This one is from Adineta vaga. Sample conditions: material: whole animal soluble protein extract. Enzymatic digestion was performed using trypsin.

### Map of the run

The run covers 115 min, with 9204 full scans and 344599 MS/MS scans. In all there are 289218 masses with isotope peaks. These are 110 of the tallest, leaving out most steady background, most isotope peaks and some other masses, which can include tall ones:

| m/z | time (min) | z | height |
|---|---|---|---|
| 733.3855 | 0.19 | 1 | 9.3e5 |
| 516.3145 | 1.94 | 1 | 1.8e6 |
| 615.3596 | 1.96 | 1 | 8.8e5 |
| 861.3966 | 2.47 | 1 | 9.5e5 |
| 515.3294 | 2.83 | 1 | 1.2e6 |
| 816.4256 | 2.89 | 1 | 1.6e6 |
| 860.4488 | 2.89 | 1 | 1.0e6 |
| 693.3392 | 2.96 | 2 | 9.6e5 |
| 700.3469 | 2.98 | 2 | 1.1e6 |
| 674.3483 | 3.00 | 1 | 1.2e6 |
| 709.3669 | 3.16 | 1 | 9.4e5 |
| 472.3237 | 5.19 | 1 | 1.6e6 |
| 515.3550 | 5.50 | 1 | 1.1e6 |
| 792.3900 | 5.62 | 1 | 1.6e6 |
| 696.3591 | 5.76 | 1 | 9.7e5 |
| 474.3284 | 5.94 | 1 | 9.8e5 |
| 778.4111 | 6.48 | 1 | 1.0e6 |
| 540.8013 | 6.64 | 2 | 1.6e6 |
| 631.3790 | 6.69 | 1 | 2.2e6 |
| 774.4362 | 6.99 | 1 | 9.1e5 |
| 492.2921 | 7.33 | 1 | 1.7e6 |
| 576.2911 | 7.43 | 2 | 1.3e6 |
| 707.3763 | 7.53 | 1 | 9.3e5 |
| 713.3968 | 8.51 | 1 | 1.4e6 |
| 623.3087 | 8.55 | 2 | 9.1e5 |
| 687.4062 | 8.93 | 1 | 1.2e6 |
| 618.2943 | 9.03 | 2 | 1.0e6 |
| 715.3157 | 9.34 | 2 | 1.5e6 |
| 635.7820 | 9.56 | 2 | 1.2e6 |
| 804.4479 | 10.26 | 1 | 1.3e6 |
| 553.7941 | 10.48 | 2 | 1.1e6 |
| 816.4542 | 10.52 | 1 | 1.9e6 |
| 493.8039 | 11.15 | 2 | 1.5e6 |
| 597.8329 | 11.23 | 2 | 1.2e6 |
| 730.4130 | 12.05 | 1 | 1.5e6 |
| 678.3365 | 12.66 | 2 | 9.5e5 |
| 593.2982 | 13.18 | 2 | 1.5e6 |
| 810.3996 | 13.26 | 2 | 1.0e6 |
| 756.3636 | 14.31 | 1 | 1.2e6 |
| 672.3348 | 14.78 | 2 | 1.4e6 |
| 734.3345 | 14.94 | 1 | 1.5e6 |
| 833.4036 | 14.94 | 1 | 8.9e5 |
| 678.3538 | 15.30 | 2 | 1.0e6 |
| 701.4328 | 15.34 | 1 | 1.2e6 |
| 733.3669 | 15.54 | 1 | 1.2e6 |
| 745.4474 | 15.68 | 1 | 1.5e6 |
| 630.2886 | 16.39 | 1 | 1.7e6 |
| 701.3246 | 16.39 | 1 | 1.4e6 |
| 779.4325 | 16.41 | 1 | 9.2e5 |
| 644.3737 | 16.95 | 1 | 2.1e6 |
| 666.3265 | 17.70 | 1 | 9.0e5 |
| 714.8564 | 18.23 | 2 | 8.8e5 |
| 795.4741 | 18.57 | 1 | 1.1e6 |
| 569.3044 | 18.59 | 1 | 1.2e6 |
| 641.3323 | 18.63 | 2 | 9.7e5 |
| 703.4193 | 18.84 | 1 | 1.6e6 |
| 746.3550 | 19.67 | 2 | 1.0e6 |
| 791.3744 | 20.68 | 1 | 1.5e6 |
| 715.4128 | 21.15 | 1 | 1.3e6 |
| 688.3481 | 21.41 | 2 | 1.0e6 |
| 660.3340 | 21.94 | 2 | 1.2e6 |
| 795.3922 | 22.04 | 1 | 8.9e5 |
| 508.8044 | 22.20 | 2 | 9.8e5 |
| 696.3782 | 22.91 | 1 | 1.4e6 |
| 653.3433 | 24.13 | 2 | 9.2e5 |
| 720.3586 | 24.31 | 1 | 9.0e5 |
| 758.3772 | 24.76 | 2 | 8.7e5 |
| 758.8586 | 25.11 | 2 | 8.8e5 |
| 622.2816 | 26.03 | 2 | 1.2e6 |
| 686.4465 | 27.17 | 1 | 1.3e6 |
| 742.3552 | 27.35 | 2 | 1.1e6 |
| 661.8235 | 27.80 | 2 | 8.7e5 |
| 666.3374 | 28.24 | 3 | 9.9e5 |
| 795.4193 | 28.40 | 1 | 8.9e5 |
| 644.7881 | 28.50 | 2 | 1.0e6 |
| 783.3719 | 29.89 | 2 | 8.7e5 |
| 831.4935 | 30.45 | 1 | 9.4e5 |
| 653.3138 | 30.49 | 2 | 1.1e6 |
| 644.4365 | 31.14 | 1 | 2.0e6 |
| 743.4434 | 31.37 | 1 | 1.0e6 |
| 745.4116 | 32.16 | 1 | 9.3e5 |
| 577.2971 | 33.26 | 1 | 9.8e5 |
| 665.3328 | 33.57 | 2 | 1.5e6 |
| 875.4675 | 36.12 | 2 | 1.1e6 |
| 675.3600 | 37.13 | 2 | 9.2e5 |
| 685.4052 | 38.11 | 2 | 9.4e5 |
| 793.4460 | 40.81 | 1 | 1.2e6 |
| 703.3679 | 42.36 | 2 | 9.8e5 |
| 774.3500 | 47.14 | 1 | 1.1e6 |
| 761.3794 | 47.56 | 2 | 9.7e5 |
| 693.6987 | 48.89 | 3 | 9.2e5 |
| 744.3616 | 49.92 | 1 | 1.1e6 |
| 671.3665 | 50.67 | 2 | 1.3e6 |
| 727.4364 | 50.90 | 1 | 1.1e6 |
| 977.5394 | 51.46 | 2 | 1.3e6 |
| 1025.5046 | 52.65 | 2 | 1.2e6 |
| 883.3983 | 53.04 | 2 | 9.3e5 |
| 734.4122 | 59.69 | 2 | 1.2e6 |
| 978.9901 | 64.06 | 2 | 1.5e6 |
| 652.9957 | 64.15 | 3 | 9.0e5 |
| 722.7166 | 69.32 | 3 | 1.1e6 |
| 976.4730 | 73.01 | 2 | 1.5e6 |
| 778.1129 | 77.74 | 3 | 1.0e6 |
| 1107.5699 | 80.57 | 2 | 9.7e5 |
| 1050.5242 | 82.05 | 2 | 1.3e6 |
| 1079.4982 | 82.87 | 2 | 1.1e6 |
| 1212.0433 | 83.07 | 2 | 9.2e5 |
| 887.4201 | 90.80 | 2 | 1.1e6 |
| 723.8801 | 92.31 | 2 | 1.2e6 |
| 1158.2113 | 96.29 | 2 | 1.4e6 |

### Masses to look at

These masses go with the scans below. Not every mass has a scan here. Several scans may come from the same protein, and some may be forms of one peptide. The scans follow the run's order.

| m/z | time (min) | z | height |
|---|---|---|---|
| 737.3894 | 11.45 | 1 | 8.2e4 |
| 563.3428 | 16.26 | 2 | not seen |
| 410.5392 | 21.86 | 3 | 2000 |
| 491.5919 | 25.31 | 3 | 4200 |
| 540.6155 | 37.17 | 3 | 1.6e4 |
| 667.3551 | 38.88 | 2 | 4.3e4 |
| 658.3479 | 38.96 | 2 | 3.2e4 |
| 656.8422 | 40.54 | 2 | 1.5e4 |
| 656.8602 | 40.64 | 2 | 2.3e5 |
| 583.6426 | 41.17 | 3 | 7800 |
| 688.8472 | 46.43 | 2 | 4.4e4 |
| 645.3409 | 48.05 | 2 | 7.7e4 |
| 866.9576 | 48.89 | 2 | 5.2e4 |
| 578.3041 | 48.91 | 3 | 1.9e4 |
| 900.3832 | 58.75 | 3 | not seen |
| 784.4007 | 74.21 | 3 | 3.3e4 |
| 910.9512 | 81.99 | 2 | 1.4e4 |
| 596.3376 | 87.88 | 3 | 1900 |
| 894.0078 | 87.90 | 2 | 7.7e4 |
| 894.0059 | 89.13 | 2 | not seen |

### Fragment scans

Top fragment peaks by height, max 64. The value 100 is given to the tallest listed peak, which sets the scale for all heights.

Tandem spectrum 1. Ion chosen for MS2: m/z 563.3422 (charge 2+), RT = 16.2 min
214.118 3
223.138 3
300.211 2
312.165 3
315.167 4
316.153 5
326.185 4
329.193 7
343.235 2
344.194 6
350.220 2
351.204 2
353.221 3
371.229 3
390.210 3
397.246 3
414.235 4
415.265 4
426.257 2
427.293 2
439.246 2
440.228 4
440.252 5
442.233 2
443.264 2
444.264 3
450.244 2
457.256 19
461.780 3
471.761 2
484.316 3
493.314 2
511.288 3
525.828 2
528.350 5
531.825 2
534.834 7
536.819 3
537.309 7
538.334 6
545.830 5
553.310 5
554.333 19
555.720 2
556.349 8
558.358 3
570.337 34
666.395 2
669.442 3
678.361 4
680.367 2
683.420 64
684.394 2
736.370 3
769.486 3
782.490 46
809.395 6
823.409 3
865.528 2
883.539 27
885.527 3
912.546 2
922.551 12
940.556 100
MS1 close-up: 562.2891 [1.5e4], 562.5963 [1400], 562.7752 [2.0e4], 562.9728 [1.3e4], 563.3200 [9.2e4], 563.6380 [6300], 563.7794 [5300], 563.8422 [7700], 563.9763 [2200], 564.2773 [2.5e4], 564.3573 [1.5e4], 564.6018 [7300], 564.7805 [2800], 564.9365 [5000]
Annotated peaks:
312.165: y3-NH3
326.185: b4-H2O
329.193: y3
344.194: b4
371.229: internal GTVL
415.265: a5
427.293: internal TVLL
439.246: y4-H2O
440.228: y4-NH3
443.264: b5
457.256: y4
461.780: y9-H2O++
525.828: y10-H2O++
528.350: a6
534.834: y10++
538.334: b6-H2O
553.310: y5-NH3
554.333: parent-H2O++
556.349: b6
570.337: y5
666.395: y6-NH3
669.442: b7
683.420: y6
782.490: y7
865.528: y8-H2O
883.539: y8
922.551: y9-H2O
940.556: y9
Best match: GKGTVLLQGPR
Reliability: almost certain

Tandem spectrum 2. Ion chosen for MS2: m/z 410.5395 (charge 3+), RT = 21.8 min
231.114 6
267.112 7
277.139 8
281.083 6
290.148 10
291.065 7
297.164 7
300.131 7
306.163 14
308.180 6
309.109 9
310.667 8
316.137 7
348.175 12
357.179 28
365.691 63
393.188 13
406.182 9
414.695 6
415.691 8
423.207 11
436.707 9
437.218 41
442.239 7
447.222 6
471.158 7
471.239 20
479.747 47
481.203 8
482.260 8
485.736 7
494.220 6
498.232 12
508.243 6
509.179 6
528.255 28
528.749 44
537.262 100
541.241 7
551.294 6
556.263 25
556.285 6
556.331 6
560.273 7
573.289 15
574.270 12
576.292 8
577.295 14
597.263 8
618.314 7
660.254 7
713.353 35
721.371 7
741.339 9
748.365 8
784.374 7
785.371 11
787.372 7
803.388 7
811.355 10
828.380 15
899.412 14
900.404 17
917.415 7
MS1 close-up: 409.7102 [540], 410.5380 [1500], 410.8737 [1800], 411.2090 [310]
Annotated peaks:
290.148: y2
297.164: y4++
357.179: y5-NH3++
365.691: y5++
414.695: y6-NH3++
423.207: y6++
437.218: y3
471.239: y7-NH3++
479.747: y7++
481.203: internal DLDH
528.255: b9++
528.749: y8-NH3++
537.262: y8++
556.263: internal DHRF
576.292: y4-NH3
713.353: y5-NH3
828.380: y6-NH3
Best match: GVDLDHRFDR
Reliability: almost certain

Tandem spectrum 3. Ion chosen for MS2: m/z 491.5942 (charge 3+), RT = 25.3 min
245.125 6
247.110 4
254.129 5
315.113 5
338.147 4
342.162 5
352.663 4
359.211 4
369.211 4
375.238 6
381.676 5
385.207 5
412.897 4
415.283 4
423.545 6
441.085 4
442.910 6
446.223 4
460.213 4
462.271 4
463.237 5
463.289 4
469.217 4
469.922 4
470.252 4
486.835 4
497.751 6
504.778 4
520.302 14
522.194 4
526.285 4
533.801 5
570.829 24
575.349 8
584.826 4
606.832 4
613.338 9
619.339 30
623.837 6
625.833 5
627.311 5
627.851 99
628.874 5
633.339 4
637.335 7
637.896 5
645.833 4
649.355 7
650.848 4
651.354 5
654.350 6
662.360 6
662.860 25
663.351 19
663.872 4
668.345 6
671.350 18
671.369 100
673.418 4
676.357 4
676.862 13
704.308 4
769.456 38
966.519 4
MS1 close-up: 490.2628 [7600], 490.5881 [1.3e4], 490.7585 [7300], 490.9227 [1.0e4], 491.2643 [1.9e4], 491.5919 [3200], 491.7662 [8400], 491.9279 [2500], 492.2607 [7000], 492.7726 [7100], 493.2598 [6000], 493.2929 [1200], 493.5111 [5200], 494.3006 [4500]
Annotated peaks:
245.125: y2-NH3
315.113: b3-H2O
352.663: b6++
375.238: y3
462.271: y4
463.289: y8++
497.751: b9-NH3++
520.302: y9++
570.829: y10++
575.349: y5
619.339: y11-NH3++
627.851: y11++
662.360: y12-H2O++
662.860: y12-NH3++
671.369: y12++
704.308: b6
769.456: y7
Best match: MSNTNRPPLSLSR
Reliability: almost certain

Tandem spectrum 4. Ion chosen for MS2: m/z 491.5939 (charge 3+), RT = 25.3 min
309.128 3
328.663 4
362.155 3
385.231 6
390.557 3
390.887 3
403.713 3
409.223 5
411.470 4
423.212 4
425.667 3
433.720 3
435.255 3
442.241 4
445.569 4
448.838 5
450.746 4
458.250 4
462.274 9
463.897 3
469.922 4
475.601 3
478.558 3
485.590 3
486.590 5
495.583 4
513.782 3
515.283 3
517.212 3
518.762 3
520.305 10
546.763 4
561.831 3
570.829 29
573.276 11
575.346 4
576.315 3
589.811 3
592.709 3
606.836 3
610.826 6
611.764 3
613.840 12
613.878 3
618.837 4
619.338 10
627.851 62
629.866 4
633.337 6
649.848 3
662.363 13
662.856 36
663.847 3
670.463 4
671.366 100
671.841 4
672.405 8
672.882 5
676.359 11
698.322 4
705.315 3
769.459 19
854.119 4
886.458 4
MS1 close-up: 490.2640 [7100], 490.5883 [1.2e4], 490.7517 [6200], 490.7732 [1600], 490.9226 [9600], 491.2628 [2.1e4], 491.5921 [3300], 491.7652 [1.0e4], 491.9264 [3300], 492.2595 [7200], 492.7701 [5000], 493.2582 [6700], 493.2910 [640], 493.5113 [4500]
The same precursor as scan 3 and at about the same time. The peaks in common include that scan's y7, y9++, y10++, y11++ and y12++.
Annotated peaks:
385.231: y7++
485.590: parent-H2O+++
520.305: y9++
570.829: y10++
619.338: y11-NH3++
627.851: y11++
662.363: y12-H2O++
662.856: y12-NH3++
671.366: y12++
672.405: y6
769.459: y7
Best match: MSNTNRPPLSLSR
Reliability: almost certain

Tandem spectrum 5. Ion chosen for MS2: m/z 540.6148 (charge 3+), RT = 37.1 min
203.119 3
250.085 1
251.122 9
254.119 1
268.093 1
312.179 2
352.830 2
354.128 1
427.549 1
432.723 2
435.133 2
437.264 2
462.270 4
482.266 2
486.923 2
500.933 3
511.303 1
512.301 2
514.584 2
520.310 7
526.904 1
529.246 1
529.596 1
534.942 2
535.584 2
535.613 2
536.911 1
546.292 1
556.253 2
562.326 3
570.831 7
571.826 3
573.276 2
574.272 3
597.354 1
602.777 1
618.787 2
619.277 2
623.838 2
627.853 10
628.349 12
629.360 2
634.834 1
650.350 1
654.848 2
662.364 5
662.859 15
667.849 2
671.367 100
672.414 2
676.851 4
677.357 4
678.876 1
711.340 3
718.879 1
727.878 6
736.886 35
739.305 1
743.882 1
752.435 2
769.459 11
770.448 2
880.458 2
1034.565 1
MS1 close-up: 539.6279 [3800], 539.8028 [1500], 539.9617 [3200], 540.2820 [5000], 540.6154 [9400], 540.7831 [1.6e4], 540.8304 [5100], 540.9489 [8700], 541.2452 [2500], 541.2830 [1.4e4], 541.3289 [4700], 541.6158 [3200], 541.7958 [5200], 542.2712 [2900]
Against scan 3, this peptide measures about 147.06 Da heavier. Shared peaks include scan 3's y4, y7, y9++, y10++, y11++ and y12++.
Annotated peaks:
251.122: a2
462.270: y4
511.303: y9-H2O++
520.310: y9++
534.942: parent-NH3+++
562.326: y10-NH3++
570.831: y10++
627.853: y11++
628.349: y11++ isotope
662.364: y12-H2O++
662.859: y12-NH3++
671.367: y12++
672.414: y6
727.878: y13-H2O++
736.886: y13++
752.435: y7-NH3
769.459: y7
Best match: FMSNTNRPPLSLSR
Reliability: almost certain

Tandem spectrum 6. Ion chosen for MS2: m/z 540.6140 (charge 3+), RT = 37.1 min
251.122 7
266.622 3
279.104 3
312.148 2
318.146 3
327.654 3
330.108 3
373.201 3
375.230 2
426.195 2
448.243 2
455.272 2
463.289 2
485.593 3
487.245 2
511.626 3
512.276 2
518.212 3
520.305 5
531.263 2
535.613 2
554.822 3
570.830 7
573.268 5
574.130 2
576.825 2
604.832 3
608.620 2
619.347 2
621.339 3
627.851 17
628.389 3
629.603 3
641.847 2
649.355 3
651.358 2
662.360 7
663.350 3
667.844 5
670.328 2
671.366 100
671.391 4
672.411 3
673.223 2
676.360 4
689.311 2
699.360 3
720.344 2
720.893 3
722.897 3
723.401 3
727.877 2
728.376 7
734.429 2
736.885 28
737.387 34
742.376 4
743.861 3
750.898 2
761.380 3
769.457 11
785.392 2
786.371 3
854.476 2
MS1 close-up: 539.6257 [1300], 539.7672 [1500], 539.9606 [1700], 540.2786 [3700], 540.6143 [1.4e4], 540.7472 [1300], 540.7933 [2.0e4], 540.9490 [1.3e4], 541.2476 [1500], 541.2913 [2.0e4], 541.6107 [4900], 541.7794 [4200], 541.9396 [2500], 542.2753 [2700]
The same precursor as scan 5 and at about the same time. Shared peaks include that scan's y6, y7, y9++, y10++, y11++, y12++ and y13++.
Annotated peaks:
251.122: a2
375.230: y3
426.195: b7++
463.289: y8++
520.305: y9++
570.830: y10++
627.851: y11++
662.360: y12-H2O++
671.366: y12++
672.411: y6
727.877: y13-H2O++
728.376: y13-NH3++
736.885: y13++
737.387: y13++ isotope
769.457: y7
Best match: FMSNTNRPPLSLSR
Reliability: almost certain

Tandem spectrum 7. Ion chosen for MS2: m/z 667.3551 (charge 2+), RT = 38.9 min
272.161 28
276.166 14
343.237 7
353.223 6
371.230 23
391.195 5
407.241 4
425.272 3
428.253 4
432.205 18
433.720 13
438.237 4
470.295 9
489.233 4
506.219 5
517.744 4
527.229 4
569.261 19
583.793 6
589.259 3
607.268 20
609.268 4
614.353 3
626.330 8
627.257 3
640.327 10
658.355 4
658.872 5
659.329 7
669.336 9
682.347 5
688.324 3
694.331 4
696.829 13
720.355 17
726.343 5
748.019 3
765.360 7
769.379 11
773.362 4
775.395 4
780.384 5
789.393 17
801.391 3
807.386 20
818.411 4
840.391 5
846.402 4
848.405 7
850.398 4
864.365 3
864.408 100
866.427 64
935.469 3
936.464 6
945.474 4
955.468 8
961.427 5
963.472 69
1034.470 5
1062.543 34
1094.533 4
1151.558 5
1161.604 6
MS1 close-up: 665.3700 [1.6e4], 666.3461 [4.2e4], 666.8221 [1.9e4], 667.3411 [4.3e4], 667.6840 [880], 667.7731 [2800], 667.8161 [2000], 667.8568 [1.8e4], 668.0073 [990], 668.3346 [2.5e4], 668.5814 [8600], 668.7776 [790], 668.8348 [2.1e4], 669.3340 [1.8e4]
Annotated peaks:
272.161: b3
276.166: y2
343.237: a4
353.223: b4-H2O
371.230: b4
391.195: y3
470.295: b5
506.219: y4
589.259: y5-H2O
607.268: y5
614.353: b7
658.355: parent-H2O++
720.355: y6
807.386: y7
846.402: y8-H2O
864.408: y8
945.474: y9-H2O
963.472: y9
1062.543: y10
1161.604: y11
Best match: TAVVVGSITDDTR
Reliability: almost certain

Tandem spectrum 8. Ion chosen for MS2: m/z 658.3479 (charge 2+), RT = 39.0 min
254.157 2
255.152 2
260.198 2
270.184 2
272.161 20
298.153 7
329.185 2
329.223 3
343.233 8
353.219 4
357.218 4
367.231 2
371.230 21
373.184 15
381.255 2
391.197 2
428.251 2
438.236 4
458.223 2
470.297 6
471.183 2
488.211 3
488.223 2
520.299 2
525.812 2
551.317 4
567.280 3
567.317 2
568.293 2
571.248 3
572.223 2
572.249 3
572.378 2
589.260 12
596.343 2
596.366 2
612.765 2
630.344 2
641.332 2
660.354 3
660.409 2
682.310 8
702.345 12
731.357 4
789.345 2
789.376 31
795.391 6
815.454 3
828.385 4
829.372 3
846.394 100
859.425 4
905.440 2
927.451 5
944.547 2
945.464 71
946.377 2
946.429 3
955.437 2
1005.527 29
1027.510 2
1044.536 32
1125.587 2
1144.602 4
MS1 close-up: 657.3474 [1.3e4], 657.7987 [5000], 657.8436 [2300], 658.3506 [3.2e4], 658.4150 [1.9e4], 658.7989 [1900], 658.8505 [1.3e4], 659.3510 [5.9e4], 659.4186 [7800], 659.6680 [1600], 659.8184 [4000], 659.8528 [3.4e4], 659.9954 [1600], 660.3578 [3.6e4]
Relative to scan 7, this peptide measures about 18.01 Da lighter. Shared peaks include that scan's b3, b4 and b5. Shifted by that mass: that scan's y3 to 373.184, y4 to 488.211, y5 to 589.260, y6 to 702.345, y7 to 789.376.
Annotated peaks:
270.184: internal AVV
272.161: b3
343.233: a4
353.219: b4-H2O
371.230: b4
373.184: y3
470.297: b5
471.183: y4-NH3
488.211: y4
571.248: y5-H2O
589.260: y5
596.343: b7-H2O
702.345: y6
789.376: y7
828.385: y8-H2O
829.372: y8-NH3
846.394: y8
927.451: y9-H2O
945.464: y9
1027.510: y10-NH3
1044.536: y10
1125.587: y11-H2O
Best match: TAVVVGSITDDT(-18.01)R
Reliability: about even
Also possible: TAVVVGSITDD(-18.01)TR, less likely; TAVVVGSITD(-18.01)DTR, less likely
Positional isomers that this scan does not fully resolve.

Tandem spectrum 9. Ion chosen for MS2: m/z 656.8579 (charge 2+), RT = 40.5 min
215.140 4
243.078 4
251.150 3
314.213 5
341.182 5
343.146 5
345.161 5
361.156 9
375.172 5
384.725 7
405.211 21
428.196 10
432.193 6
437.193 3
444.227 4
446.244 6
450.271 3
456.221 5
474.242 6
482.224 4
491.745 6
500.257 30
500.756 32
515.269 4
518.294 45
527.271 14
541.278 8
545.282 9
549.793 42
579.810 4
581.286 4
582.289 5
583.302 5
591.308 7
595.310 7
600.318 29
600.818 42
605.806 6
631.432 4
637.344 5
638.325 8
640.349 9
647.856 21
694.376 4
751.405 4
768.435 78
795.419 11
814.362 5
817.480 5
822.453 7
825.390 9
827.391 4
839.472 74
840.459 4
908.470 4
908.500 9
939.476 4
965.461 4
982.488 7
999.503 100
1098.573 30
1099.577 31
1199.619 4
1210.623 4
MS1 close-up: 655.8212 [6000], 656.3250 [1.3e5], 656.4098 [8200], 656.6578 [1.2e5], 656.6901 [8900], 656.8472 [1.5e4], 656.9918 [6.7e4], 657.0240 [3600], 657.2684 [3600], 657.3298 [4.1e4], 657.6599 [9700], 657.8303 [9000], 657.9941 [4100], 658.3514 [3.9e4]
Annotated peaks:
215.140: b2
251.150: internal LH
314.213: b3
343.146: internal TVC(+57.02)-H2O
345.161: internal C(+57.02)AL
361.156: internal TVC(+57.02)
384.725: y6++
405.211: y3
432.193: internal TVC(+57.02)A
444.227: internal VC(+57.02)AL
446.244: a4
456.221: b4-H2O
474.242: b4
491.745: y8-NH3++
500.257: y8++
500.756: y8++ isotope
518.294: y4
527.271: b5-H2O
541.278: y9-NH3++
545.282: b5
549.793: y9++
591.308: y10-H2O++
600.318: y10++
600.818: y10++ isotope
637.344: y5-H2O
638.325: y5-NH3
640.349: b6-H2O
647.856: parent-H2O++
751.405: y6-NH3
768.435: y6
795.419: b7
822.453: y7-NH3
839.472: y7
908.500: b8
982.488: y8-NH3
999.503: y8
1098.573: y9
1099.577: y9 isotope
1199.619: y10
Best match: LTVC(+57.02)ALHLTER
Reliability: almost certain

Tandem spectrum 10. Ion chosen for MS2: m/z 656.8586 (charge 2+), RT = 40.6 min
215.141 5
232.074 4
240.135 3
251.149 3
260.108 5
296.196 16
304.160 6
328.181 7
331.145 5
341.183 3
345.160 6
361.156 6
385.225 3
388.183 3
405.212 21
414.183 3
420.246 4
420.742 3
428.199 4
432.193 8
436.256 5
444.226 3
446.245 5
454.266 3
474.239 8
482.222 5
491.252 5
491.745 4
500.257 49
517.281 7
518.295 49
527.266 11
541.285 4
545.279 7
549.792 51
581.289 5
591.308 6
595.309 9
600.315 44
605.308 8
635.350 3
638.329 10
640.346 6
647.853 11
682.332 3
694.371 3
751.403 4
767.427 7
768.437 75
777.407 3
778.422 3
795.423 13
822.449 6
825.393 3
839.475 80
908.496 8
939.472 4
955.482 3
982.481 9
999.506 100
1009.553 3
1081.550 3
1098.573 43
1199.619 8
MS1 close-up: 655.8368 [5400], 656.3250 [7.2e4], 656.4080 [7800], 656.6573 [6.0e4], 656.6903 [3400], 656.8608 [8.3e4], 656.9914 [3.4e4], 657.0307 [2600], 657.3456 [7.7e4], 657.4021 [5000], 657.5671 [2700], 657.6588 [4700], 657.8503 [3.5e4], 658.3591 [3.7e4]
The same precursor as scan 9 and at about the same time. The peaks in common include that scan's y6, y7, y8, y8++, y9, y9++, y10 and y10++.
Annotated peaks:
215.141: b2
232.074: internal C(+57.02)A
251.149: internal LH
260.108: internal VC(+57.02)
296.196: b3-H2O
304.160: y2
328.181: y5++
331.145: internal VC(+57.02)A
345.160: internal C(+57.02)AL
361.156: internal TVC(+57.02)
388.183: y3-NH3
405.212: y3
420.246: y7++
432.193: internal TVC(+57.02)A
444.226: internal VC(+57.02)AL
446.245: a4
474.239: b4
482.222: internal C(+57.02)ALH
491.252: y8-H2O++
491.745: y8-NH3++
500.257: y8++
517.281: a5
518.295: y4
527.266: b5-H2O
545.279: b5
549.792: y9++
591.308: y10-H2O++
600.315: y10++
638.329: y5-NH3
640.346: b6-H2O
647.853: parent-H2O++
767.427: a7
768.437: y6
777.407: b7-H2O
795.423: b7
822.449: y7-NH3
839.475: y7
908.496: b8
982.481: y8-NH3
999.506: y8
1009.553: b9
1081.550: y9-NH3
1098.573: y9
1199.619: y10
Best match: LTVC(+57.02)ALHLTER
Reliability: almost certain

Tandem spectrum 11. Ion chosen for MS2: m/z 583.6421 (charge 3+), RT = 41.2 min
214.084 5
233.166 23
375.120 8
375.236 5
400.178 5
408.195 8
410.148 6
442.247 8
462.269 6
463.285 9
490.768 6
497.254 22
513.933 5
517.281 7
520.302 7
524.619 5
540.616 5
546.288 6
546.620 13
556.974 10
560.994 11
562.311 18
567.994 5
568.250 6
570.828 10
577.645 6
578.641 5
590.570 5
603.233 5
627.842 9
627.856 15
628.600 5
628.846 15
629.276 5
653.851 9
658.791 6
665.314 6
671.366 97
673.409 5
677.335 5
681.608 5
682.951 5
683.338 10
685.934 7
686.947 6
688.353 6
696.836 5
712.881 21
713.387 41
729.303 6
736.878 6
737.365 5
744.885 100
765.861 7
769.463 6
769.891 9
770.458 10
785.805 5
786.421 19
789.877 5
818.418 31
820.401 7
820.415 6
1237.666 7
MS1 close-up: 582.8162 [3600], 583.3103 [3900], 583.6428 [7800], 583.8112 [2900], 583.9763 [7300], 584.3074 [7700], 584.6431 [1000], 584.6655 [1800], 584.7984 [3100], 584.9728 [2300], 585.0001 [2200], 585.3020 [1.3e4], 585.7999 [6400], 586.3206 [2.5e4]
Against scan 5, the neutral mass is about 129.08 Da heavier. The peaks in common include scan 5's y4, y7, y9++, y10++, y11++ and y12++.
Annotated peaks:
233.166: a2
375.236: y3
408.195: b3
462.269: y4
463.285: y8++
520.302: y9++
562.311: y10-NH3++
570.828: y10++
577.645: parent-H2O+++
627.856: y11++
671.366: y12++
712.881: y13-CH4SO++
744.885: y13++
769.463: y7
786.421: y14-CH4SO++
818.418: y14++
1237.666: y11-NH3
Best match: LFM(+15.99)SNTNRPPLSLSR
Reliability: almost certain

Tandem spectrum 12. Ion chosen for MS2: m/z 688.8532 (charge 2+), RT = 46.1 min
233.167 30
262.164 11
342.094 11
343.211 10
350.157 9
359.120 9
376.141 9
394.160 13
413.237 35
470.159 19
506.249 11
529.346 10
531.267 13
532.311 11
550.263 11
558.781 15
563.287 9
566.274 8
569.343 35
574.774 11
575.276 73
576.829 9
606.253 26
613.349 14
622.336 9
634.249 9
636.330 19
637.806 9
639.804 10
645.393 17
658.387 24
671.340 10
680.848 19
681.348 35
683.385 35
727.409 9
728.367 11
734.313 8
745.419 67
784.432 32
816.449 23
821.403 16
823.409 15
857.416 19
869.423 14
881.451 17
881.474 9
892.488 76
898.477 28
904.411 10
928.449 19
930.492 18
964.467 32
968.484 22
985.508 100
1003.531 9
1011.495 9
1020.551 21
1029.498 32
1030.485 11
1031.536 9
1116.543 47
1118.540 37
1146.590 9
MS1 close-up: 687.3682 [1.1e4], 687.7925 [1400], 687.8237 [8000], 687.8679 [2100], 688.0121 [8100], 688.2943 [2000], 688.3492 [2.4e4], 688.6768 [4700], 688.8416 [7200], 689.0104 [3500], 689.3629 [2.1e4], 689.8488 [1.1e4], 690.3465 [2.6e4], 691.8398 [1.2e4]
Annotated peaks:
233.167: a2
413.237: y4
531.267: b9++
550.263: y10-NH3++
558.781: y10++
569.343: y5
575.276: b5-H2O
636.330: b11++
683.385: y6
784.432: y7
881.451: y8-NH3
898.477: y8
964.467: b8
968.484: y9-NH3
985.508: y9
1116.543: y10
Best match: LFMSNTNRPPLS
Reliability: almost certain

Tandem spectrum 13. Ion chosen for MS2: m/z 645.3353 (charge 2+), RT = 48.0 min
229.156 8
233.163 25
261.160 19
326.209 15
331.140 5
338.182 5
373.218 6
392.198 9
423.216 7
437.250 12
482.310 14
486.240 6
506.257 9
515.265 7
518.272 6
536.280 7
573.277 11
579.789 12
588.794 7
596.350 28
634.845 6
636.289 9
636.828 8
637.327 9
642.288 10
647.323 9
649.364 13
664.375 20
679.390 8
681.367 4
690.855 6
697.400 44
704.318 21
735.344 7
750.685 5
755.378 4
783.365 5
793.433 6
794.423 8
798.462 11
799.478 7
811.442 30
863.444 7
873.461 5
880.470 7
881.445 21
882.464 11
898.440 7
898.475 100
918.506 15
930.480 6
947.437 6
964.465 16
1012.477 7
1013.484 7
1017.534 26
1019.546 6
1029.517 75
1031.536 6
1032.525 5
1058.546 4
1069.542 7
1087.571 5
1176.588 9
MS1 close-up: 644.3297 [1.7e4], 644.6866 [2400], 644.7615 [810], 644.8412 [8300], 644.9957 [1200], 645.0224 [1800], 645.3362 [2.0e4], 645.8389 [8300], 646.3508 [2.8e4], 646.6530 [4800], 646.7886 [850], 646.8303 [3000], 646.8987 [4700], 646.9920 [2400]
Relative to scan 12, this peptide measures about 87.04 Da lighter. Shared peaks include that scan's b8. Moved by the same mass: that scan's y4 to 326.209 (y3 here), y5 to 482.310 (y4 here), y6 to 596.350 (y5 here), y7 to 697.400 (y6 here), y8 to 811.442 (y7 here).
Annotated peaks:
229.156: y2
233.163: a2
261.160: b2
326.209: y3
392.198: b3
482.310: y4
486.240: internal NTNR
506.257: y9-H2O++
515.265: y9++
579.789: b10++
588.794: y10++
596.350: y5
636.828: parent-NH3++
637.327: parent-NH3++ isotope
679.390: y6-H2O
697.400: y6
793.433: y7-H2O
794.423: y7-NH3
811.442: y7
880.470: y8-H2O
881.445: y8-NH3
898.475: y8
947.437: b8-NH3
964.465: b8
1012.477: y9-NH3
1013.484: y9-NH3 isotope
1029.517: y9
1176.588: y10
Best match: LFMSNTNRPPL
Reliability: almost certain

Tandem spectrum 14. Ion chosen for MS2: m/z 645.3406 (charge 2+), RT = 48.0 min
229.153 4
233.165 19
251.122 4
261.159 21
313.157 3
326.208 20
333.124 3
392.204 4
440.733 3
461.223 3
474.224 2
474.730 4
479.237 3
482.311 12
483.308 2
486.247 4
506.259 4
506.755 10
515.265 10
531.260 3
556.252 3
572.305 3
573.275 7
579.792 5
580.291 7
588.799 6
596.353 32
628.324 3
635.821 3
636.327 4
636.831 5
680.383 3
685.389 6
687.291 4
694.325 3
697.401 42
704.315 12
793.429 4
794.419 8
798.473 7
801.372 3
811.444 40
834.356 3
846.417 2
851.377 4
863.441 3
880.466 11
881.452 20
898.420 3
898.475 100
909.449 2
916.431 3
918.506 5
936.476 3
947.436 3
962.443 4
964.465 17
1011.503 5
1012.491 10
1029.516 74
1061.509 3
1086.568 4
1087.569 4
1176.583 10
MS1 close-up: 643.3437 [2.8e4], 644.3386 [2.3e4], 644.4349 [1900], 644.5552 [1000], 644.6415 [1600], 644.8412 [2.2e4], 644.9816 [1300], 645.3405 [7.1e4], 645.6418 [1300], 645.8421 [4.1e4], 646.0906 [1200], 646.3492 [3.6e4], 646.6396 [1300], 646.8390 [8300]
The same precursor as scan 13 and at about the same time. The peaks in common include scan 13's y5, y6, y7, y8, y9, y9++, y10 and y10++.
Annotated peaks:
229.153: y2
233.165: a2
261.159: b2
326.208: y3
333.124: internal MSN
392.204: b3
440.733: y8-H2O++
461.223: b4-H2O
474.224: b8-NH3++
479.237: b4
482.311: y4
486.247: internal NTNR
506.259: y9-H2O++
506.755: y9-NH3++
515.265: y9++
531.260: b9++
579.792: b10++
580.291: y10-NH3++
588.799: y10++
596.353: y5
636.327: parent-H2O++
636.831: parent-NH3++
680.383: y6-NH3
694.325: b6
697.401: y6
793.429: y7-H2O
794.419: y7-NH3
811.444: y7
880.466: y8-H2O
881.452: y8-NH3
898.475: y8
936.476: a8
947.436: b8-NH3
964.465: b8
1011.503: y9-H2O
1012.491: y9-NH3
1029.516: y9
1061.509: b9
1176.583: y10
Best match: LFMSNTNRPPL
Reliability: almost certain

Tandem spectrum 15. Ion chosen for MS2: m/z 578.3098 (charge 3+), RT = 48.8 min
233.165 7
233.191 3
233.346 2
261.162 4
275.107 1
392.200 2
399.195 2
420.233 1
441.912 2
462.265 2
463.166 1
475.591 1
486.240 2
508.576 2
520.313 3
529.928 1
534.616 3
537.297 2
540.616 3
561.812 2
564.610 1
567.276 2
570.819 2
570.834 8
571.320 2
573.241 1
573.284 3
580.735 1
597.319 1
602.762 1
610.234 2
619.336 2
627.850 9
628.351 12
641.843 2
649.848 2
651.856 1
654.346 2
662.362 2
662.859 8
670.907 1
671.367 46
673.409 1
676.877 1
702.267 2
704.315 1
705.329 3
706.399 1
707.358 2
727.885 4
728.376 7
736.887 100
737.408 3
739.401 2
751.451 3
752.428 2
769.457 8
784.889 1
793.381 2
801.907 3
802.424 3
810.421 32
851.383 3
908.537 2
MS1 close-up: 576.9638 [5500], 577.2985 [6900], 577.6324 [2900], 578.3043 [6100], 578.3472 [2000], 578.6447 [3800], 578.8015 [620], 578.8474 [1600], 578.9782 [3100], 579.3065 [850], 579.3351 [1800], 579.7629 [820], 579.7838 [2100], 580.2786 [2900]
Against scan 11, the neutral mass is about 16.00 Da lighter. Shared peaks include scan 11's y4, y7, y10++, y11++ and y12++. Moved by the same mass, divided by the ion's charge: scan 11's b3 to 392.200, y13++ to 736.887, y14++ to 810.421.
Annotated peaks:
233.165: a2
261.162: b2
392.200: b3
462.265: y4
486.240: internal NTNR
540.616: y14+++
570.834: y10++
619.336: y11-NH3++
627.850: y11++
628.351: y11++ isotope
662.362: y12-H2O++
662.859: y12-NH3++
671.367: y12++
727.885: b13-NH3++
728.376: y13-NH3++
736.887: y13++
751.451: y7-H2O
752.428: y7-NH3
769.457: y7
801.907: y14-NH3++
810.421: y14++
908.537: y8-NH3
Best match: LFMSNTNRPPLSLSR
Reliability: almost certain

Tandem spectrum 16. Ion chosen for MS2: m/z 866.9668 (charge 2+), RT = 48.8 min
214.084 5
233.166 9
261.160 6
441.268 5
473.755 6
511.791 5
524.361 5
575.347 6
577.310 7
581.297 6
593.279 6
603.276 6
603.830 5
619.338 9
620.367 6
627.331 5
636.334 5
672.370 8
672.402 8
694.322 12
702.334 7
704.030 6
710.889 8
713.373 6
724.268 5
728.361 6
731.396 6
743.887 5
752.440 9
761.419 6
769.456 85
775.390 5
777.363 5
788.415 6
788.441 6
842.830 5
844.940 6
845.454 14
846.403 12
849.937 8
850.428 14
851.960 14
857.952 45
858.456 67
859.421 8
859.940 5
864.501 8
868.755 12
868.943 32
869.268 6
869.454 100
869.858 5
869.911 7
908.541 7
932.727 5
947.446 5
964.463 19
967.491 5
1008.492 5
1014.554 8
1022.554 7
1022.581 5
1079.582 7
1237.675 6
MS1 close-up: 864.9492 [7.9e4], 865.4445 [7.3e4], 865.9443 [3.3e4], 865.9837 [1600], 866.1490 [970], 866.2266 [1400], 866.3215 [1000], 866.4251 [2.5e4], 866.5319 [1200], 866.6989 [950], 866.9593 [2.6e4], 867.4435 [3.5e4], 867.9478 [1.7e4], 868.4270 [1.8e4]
Relative to scan 3, the neutral mass is about 260.16 Da heavier. Recurring here: that scan's y5 and y7. Moved by the same mass: that scan's b6 to 964.463 (b8 here).
Annotated peaks:
233.166: a2
261.160: b2
511.791: y9-NH3++
575.347: y5
593.279: b5
619.338: y11-NH3++
627.331: b11-H2O++
636.334: b11++
672.402: y6
694.322: b6
728.361: y13-NH3++
752.440: y7-NH3
769.456: y7
857.952: parent-H2O++
858.456: parent-NH3++
908.541: y8-NH3
947.446: b8-NH3
964.463: b8
1022.581: y9-NH3
1237.675: y11-NH3
Best match: LFMSNTNRPPLSLSR
Reliability: almost certain

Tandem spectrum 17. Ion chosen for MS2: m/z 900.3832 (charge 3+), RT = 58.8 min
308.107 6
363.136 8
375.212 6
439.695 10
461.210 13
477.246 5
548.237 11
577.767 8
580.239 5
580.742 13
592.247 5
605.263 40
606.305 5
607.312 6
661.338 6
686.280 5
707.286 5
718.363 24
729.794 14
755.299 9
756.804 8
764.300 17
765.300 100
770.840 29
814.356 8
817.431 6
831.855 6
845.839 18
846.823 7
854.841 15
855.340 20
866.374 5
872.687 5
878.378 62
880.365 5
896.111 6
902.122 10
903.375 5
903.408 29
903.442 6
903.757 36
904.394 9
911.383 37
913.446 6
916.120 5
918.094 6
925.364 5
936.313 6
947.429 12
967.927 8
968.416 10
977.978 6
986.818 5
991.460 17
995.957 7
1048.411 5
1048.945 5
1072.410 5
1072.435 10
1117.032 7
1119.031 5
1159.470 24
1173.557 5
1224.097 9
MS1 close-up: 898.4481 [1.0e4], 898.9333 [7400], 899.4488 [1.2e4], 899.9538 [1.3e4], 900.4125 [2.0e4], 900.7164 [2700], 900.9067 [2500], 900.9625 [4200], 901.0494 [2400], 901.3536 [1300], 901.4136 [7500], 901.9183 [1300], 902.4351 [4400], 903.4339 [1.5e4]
Annotated peaks:
308.107: internal C(+57.02)F
439.695: y8++
461.210: y4
477.246: b4
548.237: y5
577.767: y10++
580.239: b9++
605.263: y6
686.280: b11++
729.794: b12++
764.300: b13-H2O++
765.300: y7
770.840: y14++
814.356: y15++
845.839: b14-H2O++
854.841: b14++
855.340: b14++ isotope
878.378: y8
911.383: b15++
925.364: b7
967.927: b16++
991.460: y9
1072.435: b8
1159.470: b9
Best match: HEPLQC(+57.02)C(+57.02)FSPDSSYILC(+57.02)GSGDNR
Reliability: almost certain

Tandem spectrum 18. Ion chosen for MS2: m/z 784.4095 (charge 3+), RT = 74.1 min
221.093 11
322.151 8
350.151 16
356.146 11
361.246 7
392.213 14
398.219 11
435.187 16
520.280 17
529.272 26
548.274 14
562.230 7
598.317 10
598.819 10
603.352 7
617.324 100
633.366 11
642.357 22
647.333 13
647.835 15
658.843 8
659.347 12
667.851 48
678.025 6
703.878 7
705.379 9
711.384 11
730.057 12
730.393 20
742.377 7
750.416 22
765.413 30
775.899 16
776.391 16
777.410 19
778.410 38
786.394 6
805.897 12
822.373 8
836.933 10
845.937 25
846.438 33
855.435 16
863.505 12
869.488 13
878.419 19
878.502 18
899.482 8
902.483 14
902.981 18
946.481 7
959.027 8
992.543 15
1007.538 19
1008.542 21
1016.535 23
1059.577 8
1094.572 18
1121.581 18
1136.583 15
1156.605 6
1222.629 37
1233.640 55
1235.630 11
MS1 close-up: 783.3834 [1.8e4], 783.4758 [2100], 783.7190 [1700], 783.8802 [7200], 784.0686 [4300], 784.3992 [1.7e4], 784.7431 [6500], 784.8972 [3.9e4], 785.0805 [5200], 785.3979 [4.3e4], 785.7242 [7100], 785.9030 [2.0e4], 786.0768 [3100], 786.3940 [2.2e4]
Annotated peaks:
221.093: b2
392.213: y4
398.219: internal IHF
435.187: b4
520.280: a5
529.272: y5
548.274: b5
598.317: b10++
598.819: b10++ isotope
642.357: y6
647.333: y12++
647.835: y12++ isotope
678.025: y18+++
703.878: y13++
730.057: y20+++
730.393: y20+++ isotope
777.410: y14++
778.410: parent-H2O+++
805.897: b14++
836.933: y15-H2O++
845.937: y15++
846.438: b15-H2O++
855.435: b15++
869.488: y8
902.483: y16++
902.981: b16-H2O++
959.027: y17++
1007.538: y18-H2O++
1016.535: y18++
1094.572: y20++
1156.605: y11
Best match: YGVDLIHFIHGTEQVLHGSTK
Reliability: almost certain
Likely also present: SFTPEEISSMVLTK [z=2] - y3 361.246, y7 765.413, y8 878.502, y10 1136.583, y11 1233.640

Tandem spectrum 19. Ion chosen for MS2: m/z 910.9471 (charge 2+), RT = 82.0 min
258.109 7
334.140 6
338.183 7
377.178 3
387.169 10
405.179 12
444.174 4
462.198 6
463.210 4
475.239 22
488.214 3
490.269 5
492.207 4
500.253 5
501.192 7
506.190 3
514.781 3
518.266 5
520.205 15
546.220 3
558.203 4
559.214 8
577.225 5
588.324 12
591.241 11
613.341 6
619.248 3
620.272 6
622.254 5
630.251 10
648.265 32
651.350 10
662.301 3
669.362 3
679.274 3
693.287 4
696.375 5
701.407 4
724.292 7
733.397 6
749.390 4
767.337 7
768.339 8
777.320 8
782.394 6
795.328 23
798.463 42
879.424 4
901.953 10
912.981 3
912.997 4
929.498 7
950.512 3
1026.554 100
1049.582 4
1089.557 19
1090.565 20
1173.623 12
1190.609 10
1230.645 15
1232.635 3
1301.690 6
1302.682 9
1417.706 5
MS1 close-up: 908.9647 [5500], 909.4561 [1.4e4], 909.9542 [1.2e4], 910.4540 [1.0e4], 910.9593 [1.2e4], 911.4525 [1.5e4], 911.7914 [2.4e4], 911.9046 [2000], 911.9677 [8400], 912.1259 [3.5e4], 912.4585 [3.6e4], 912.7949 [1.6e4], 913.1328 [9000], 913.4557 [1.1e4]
Annotated peaks:
258.109: b2
334.140: internal FAD
377.178: a3
387.169: b3-H2O
405.179: b3
591.241: b5
630.251: y5-H2O
648.265: y5
782.394: y13++
1173.623: b10
1230.645: y10
Best match: QEFADRLVLTDDENR
Reliability: highly likely

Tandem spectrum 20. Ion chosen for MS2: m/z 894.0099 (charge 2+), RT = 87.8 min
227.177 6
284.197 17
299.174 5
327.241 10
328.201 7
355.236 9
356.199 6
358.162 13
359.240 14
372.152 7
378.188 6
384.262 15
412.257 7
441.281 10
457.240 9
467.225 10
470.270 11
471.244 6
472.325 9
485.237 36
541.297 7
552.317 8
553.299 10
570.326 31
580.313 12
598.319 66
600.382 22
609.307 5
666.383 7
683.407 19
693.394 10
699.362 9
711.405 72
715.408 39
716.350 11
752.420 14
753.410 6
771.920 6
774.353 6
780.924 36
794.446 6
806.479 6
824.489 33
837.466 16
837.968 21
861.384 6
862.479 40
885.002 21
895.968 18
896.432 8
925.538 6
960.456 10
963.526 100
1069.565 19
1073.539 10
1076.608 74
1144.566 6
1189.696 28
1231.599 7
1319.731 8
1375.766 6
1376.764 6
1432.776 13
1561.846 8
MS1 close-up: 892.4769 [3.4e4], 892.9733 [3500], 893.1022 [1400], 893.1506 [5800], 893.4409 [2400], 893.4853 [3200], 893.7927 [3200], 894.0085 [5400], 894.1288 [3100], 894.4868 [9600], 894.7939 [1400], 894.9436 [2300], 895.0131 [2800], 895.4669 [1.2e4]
Annotated peaks:
227.177: b2
284.197: b3
299.174: internal LGAG
327.241: a4
355.236: b4
359.240: y3
384.262: a5
412.257: b5
472.325: y4
570.326: a7
580.313: b7-H2O
598.319: b7
600.382: y5
683.407: a8
693.394: b8-H2O
711.405: b8
715.408: y6
752.420: y14++
771.920: y15-H2O++
780.924: y15++
806.479: b9-H2O
824.489: b9
837.466: y16++
837.968: y16++ isotope
862.479: y7
885.002: parent-H2O++
925.538: b10
963.526: y8
1076.608: y9
1189.696: y10
1375.766: y12
1376.764: y12 isotope
1432.776: y13
Best match: ILGAGGEILTFDQLALR
Reliability: almost certain
Likely also present: LEDLSSAIVSDFAYMK [z=2] - b3 358.162, b4 471.244, b7 716.350, y6 774.353, y7 861.384, y8 960.456, y9 1073.539, y10 1144.566, y11 1231.599

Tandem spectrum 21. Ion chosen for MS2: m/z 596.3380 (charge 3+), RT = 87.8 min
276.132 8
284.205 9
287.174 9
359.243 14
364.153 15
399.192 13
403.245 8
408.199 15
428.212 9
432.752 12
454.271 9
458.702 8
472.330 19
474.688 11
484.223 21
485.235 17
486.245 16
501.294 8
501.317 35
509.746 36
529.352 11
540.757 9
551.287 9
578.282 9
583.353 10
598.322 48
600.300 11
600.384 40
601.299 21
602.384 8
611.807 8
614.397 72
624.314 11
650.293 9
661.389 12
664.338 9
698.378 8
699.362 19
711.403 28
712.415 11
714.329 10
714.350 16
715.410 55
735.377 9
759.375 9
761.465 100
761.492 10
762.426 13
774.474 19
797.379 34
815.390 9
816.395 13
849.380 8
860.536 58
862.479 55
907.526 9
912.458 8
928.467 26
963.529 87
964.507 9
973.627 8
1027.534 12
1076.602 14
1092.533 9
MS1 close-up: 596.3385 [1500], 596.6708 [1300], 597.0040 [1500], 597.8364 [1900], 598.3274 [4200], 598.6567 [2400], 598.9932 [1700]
The same neutral mass as scan 20, at another charge and at about the same time. Recurring here: that scan's b8, y3, y4, y5, y6, y7, y8 and y9.
Annotated peaks:
359.243: y3
364.153: internal TFD
428.212: internal DQLA
472.330: y4
583.353: y5-NH3
598.322: b7
600.384: y5
698.378: y6-NH3
711.403: b8
715.410: y6
862.479: y7
907.526: b10-H2O
963.529: y8
1076.602: y9
Best match: ILGAGGEILTFDQLALR
Reliability: almost certain

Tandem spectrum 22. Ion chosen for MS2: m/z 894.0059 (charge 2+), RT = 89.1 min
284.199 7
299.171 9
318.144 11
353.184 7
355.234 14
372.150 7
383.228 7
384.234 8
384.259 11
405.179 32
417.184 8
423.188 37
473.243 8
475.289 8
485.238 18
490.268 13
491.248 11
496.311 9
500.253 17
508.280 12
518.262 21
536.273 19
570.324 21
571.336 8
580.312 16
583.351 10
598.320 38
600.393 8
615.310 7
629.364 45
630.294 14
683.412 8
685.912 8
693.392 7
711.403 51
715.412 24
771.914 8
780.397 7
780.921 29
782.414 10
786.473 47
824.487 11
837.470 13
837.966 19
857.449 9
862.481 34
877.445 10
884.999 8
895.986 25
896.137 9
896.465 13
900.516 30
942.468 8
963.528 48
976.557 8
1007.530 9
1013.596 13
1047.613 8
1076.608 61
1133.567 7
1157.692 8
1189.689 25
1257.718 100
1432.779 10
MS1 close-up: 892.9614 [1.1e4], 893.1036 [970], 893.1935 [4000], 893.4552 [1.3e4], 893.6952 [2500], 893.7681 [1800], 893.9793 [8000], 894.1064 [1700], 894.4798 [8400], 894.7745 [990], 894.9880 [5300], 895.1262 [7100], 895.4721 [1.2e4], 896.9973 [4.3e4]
Same neutral mass as scan 21, at another charge. Shared peaks include that scan's b7, b8, y6, y7, y8 and y9.
Annotated peaks:
284.199: b3
299.171: internal LGAG
355.234: b4
475.289: internal ILTF
570.324: a7
580.312: b7-H2O
583.351: y5-NH3
598.320: b7
683.412: a8
693.392: b8-H2O
711.403: b8
715.412: y6
771.914: y15-H2O++
780.921: y15++
824.487: b9
837.470: y16++
837.966: y16++ isotope
862.481: y7
884.999: parent-H2O++
963.528: y8
1076.608: y9
1189.689: y10
1432.779: y13
Best match: ILGAGGEILTFDQLALR
Reliability: almost certain

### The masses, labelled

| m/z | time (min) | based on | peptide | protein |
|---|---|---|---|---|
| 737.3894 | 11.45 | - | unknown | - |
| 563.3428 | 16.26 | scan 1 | GKGTVLLQGPR | Large ribosomal subunit protein uL15/eL18 domain-containing protein (A0A816HFW6) |
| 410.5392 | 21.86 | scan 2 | GVDLDHRFDR | Large ribosomal subunit protein uL15/eL18 domain-containing protein (A0A816HFW6) |
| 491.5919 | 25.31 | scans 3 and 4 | MSNTNRPPLSLSR | Large ribosomal subunit protein uL15/eL18 domain-containing protein (A0A816HFW6) |
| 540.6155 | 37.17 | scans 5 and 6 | FMSNTNRPPLSLSR | Large ribosomal subunit protein uL15/eL18 domain-containing protein (A0A816HFW6) |
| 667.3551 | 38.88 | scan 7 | TAVVVGSITDDTR | Large ribosomal subunit protein uL15/eL18 domain-containing protein (A0A816HFW6) |
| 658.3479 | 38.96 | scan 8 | TAVVVGSITDDT(-18.01)R (site uncertain) | Large ribosomal subunit protein uL15/eL18 domain-containing protein (A0A816HFW6) |
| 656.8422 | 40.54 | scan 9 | LTVC(+57.02)ALHLTER | Large ribosomal subunit protein uL15/eL18 domain-containing protein (A0A816HFW6) |
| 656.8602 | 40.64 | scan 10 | LTVC(+57.02)ALHLTER | Large ribosomal subunit protein uL15/eL18 domain-containing protein (A0A816HFW6) |
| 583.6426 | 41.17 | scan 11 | LFM(+15.99)SNTNRPPLSLSR | Large ribosomal subunit protein uL15/eL18 domain-containing protein (A0A816HFW6) |
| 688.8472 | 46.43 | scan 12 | LFMSNTNRPPLS | Large ribosomal subunit protein uL15/eL18 domain-containing protein (A0A816HFW6) |
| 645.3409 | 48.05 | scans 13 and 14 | LFMSNTNRPPL | Large ribosomal subunit protein uL15/eL18 domain-containing protein (A0A816HFW6) |
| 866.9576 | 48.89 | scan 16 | LFMSNTNRPPLSLSR | Large ribosomal subunit protein uL15/eL18 domain-containing protein (A0A816HFW6) |
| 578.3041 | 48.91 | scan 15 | LFMSNTNRPPLSLSR | Large ribosomal subunit protein uL15/eL18 domain-containing protein (A0A816HFW6) |
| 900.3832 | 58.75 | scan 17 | HEPLQC(+57.02)C(+57.02)FSPDSSYILC(+57.02)GSGDNR | Uncharacterized protein (A0A814S2S2) |
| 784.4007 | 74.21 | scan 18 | YGVDLIHFIHGTEQVLHGSTK | Uncharacterized protein (A0A814S2S2) |
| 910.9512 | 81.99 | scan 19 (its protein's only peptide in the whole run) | QEFADRLVLTDDENR | Uncharacterized protein (A0A814M8L2) (rests on one peptide) |
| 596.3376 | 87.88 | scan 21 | ILGAGGEILTFDQLALR | a variant or close relative of Large ribosomal subunit protein uL15/eL18 domain-containing protein (A0A816HFW6) |
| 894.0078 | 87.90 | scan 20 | ILGAGGEILTFDQLALR | a variant or close relative of Large ribosomal subunit protein uL15/eL18 domain-containing protein (A0A816HFW6) |
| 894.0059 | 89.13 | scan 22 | ILGAGGEILTFDQLALR | a variant or close relative of Large ribosomal subunit protein uL15/eL18 domain-containing protein (A0A816HFW6) |

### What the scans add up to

- Scans 1, 2, 3, 4, 5, 6, 7, 8, 9, 10, 11, 12, 13, 14, 15, 16, 20, 21 and 22: 10 peptides of Large ribosomal subunit protein uL15/eL18 domain-containing protein (EDS130_LOCUS13437, A0A816HFW6, Adineta ricciae) or of its close relatives.
- Scans 17 and 18: 2 peptides of Uncharacterized protein (EDS130_LOCUS22165, A0A814S2S2, Adineta ricciae). These scans cover residues 72-92 and 267-289 of its 348 residues.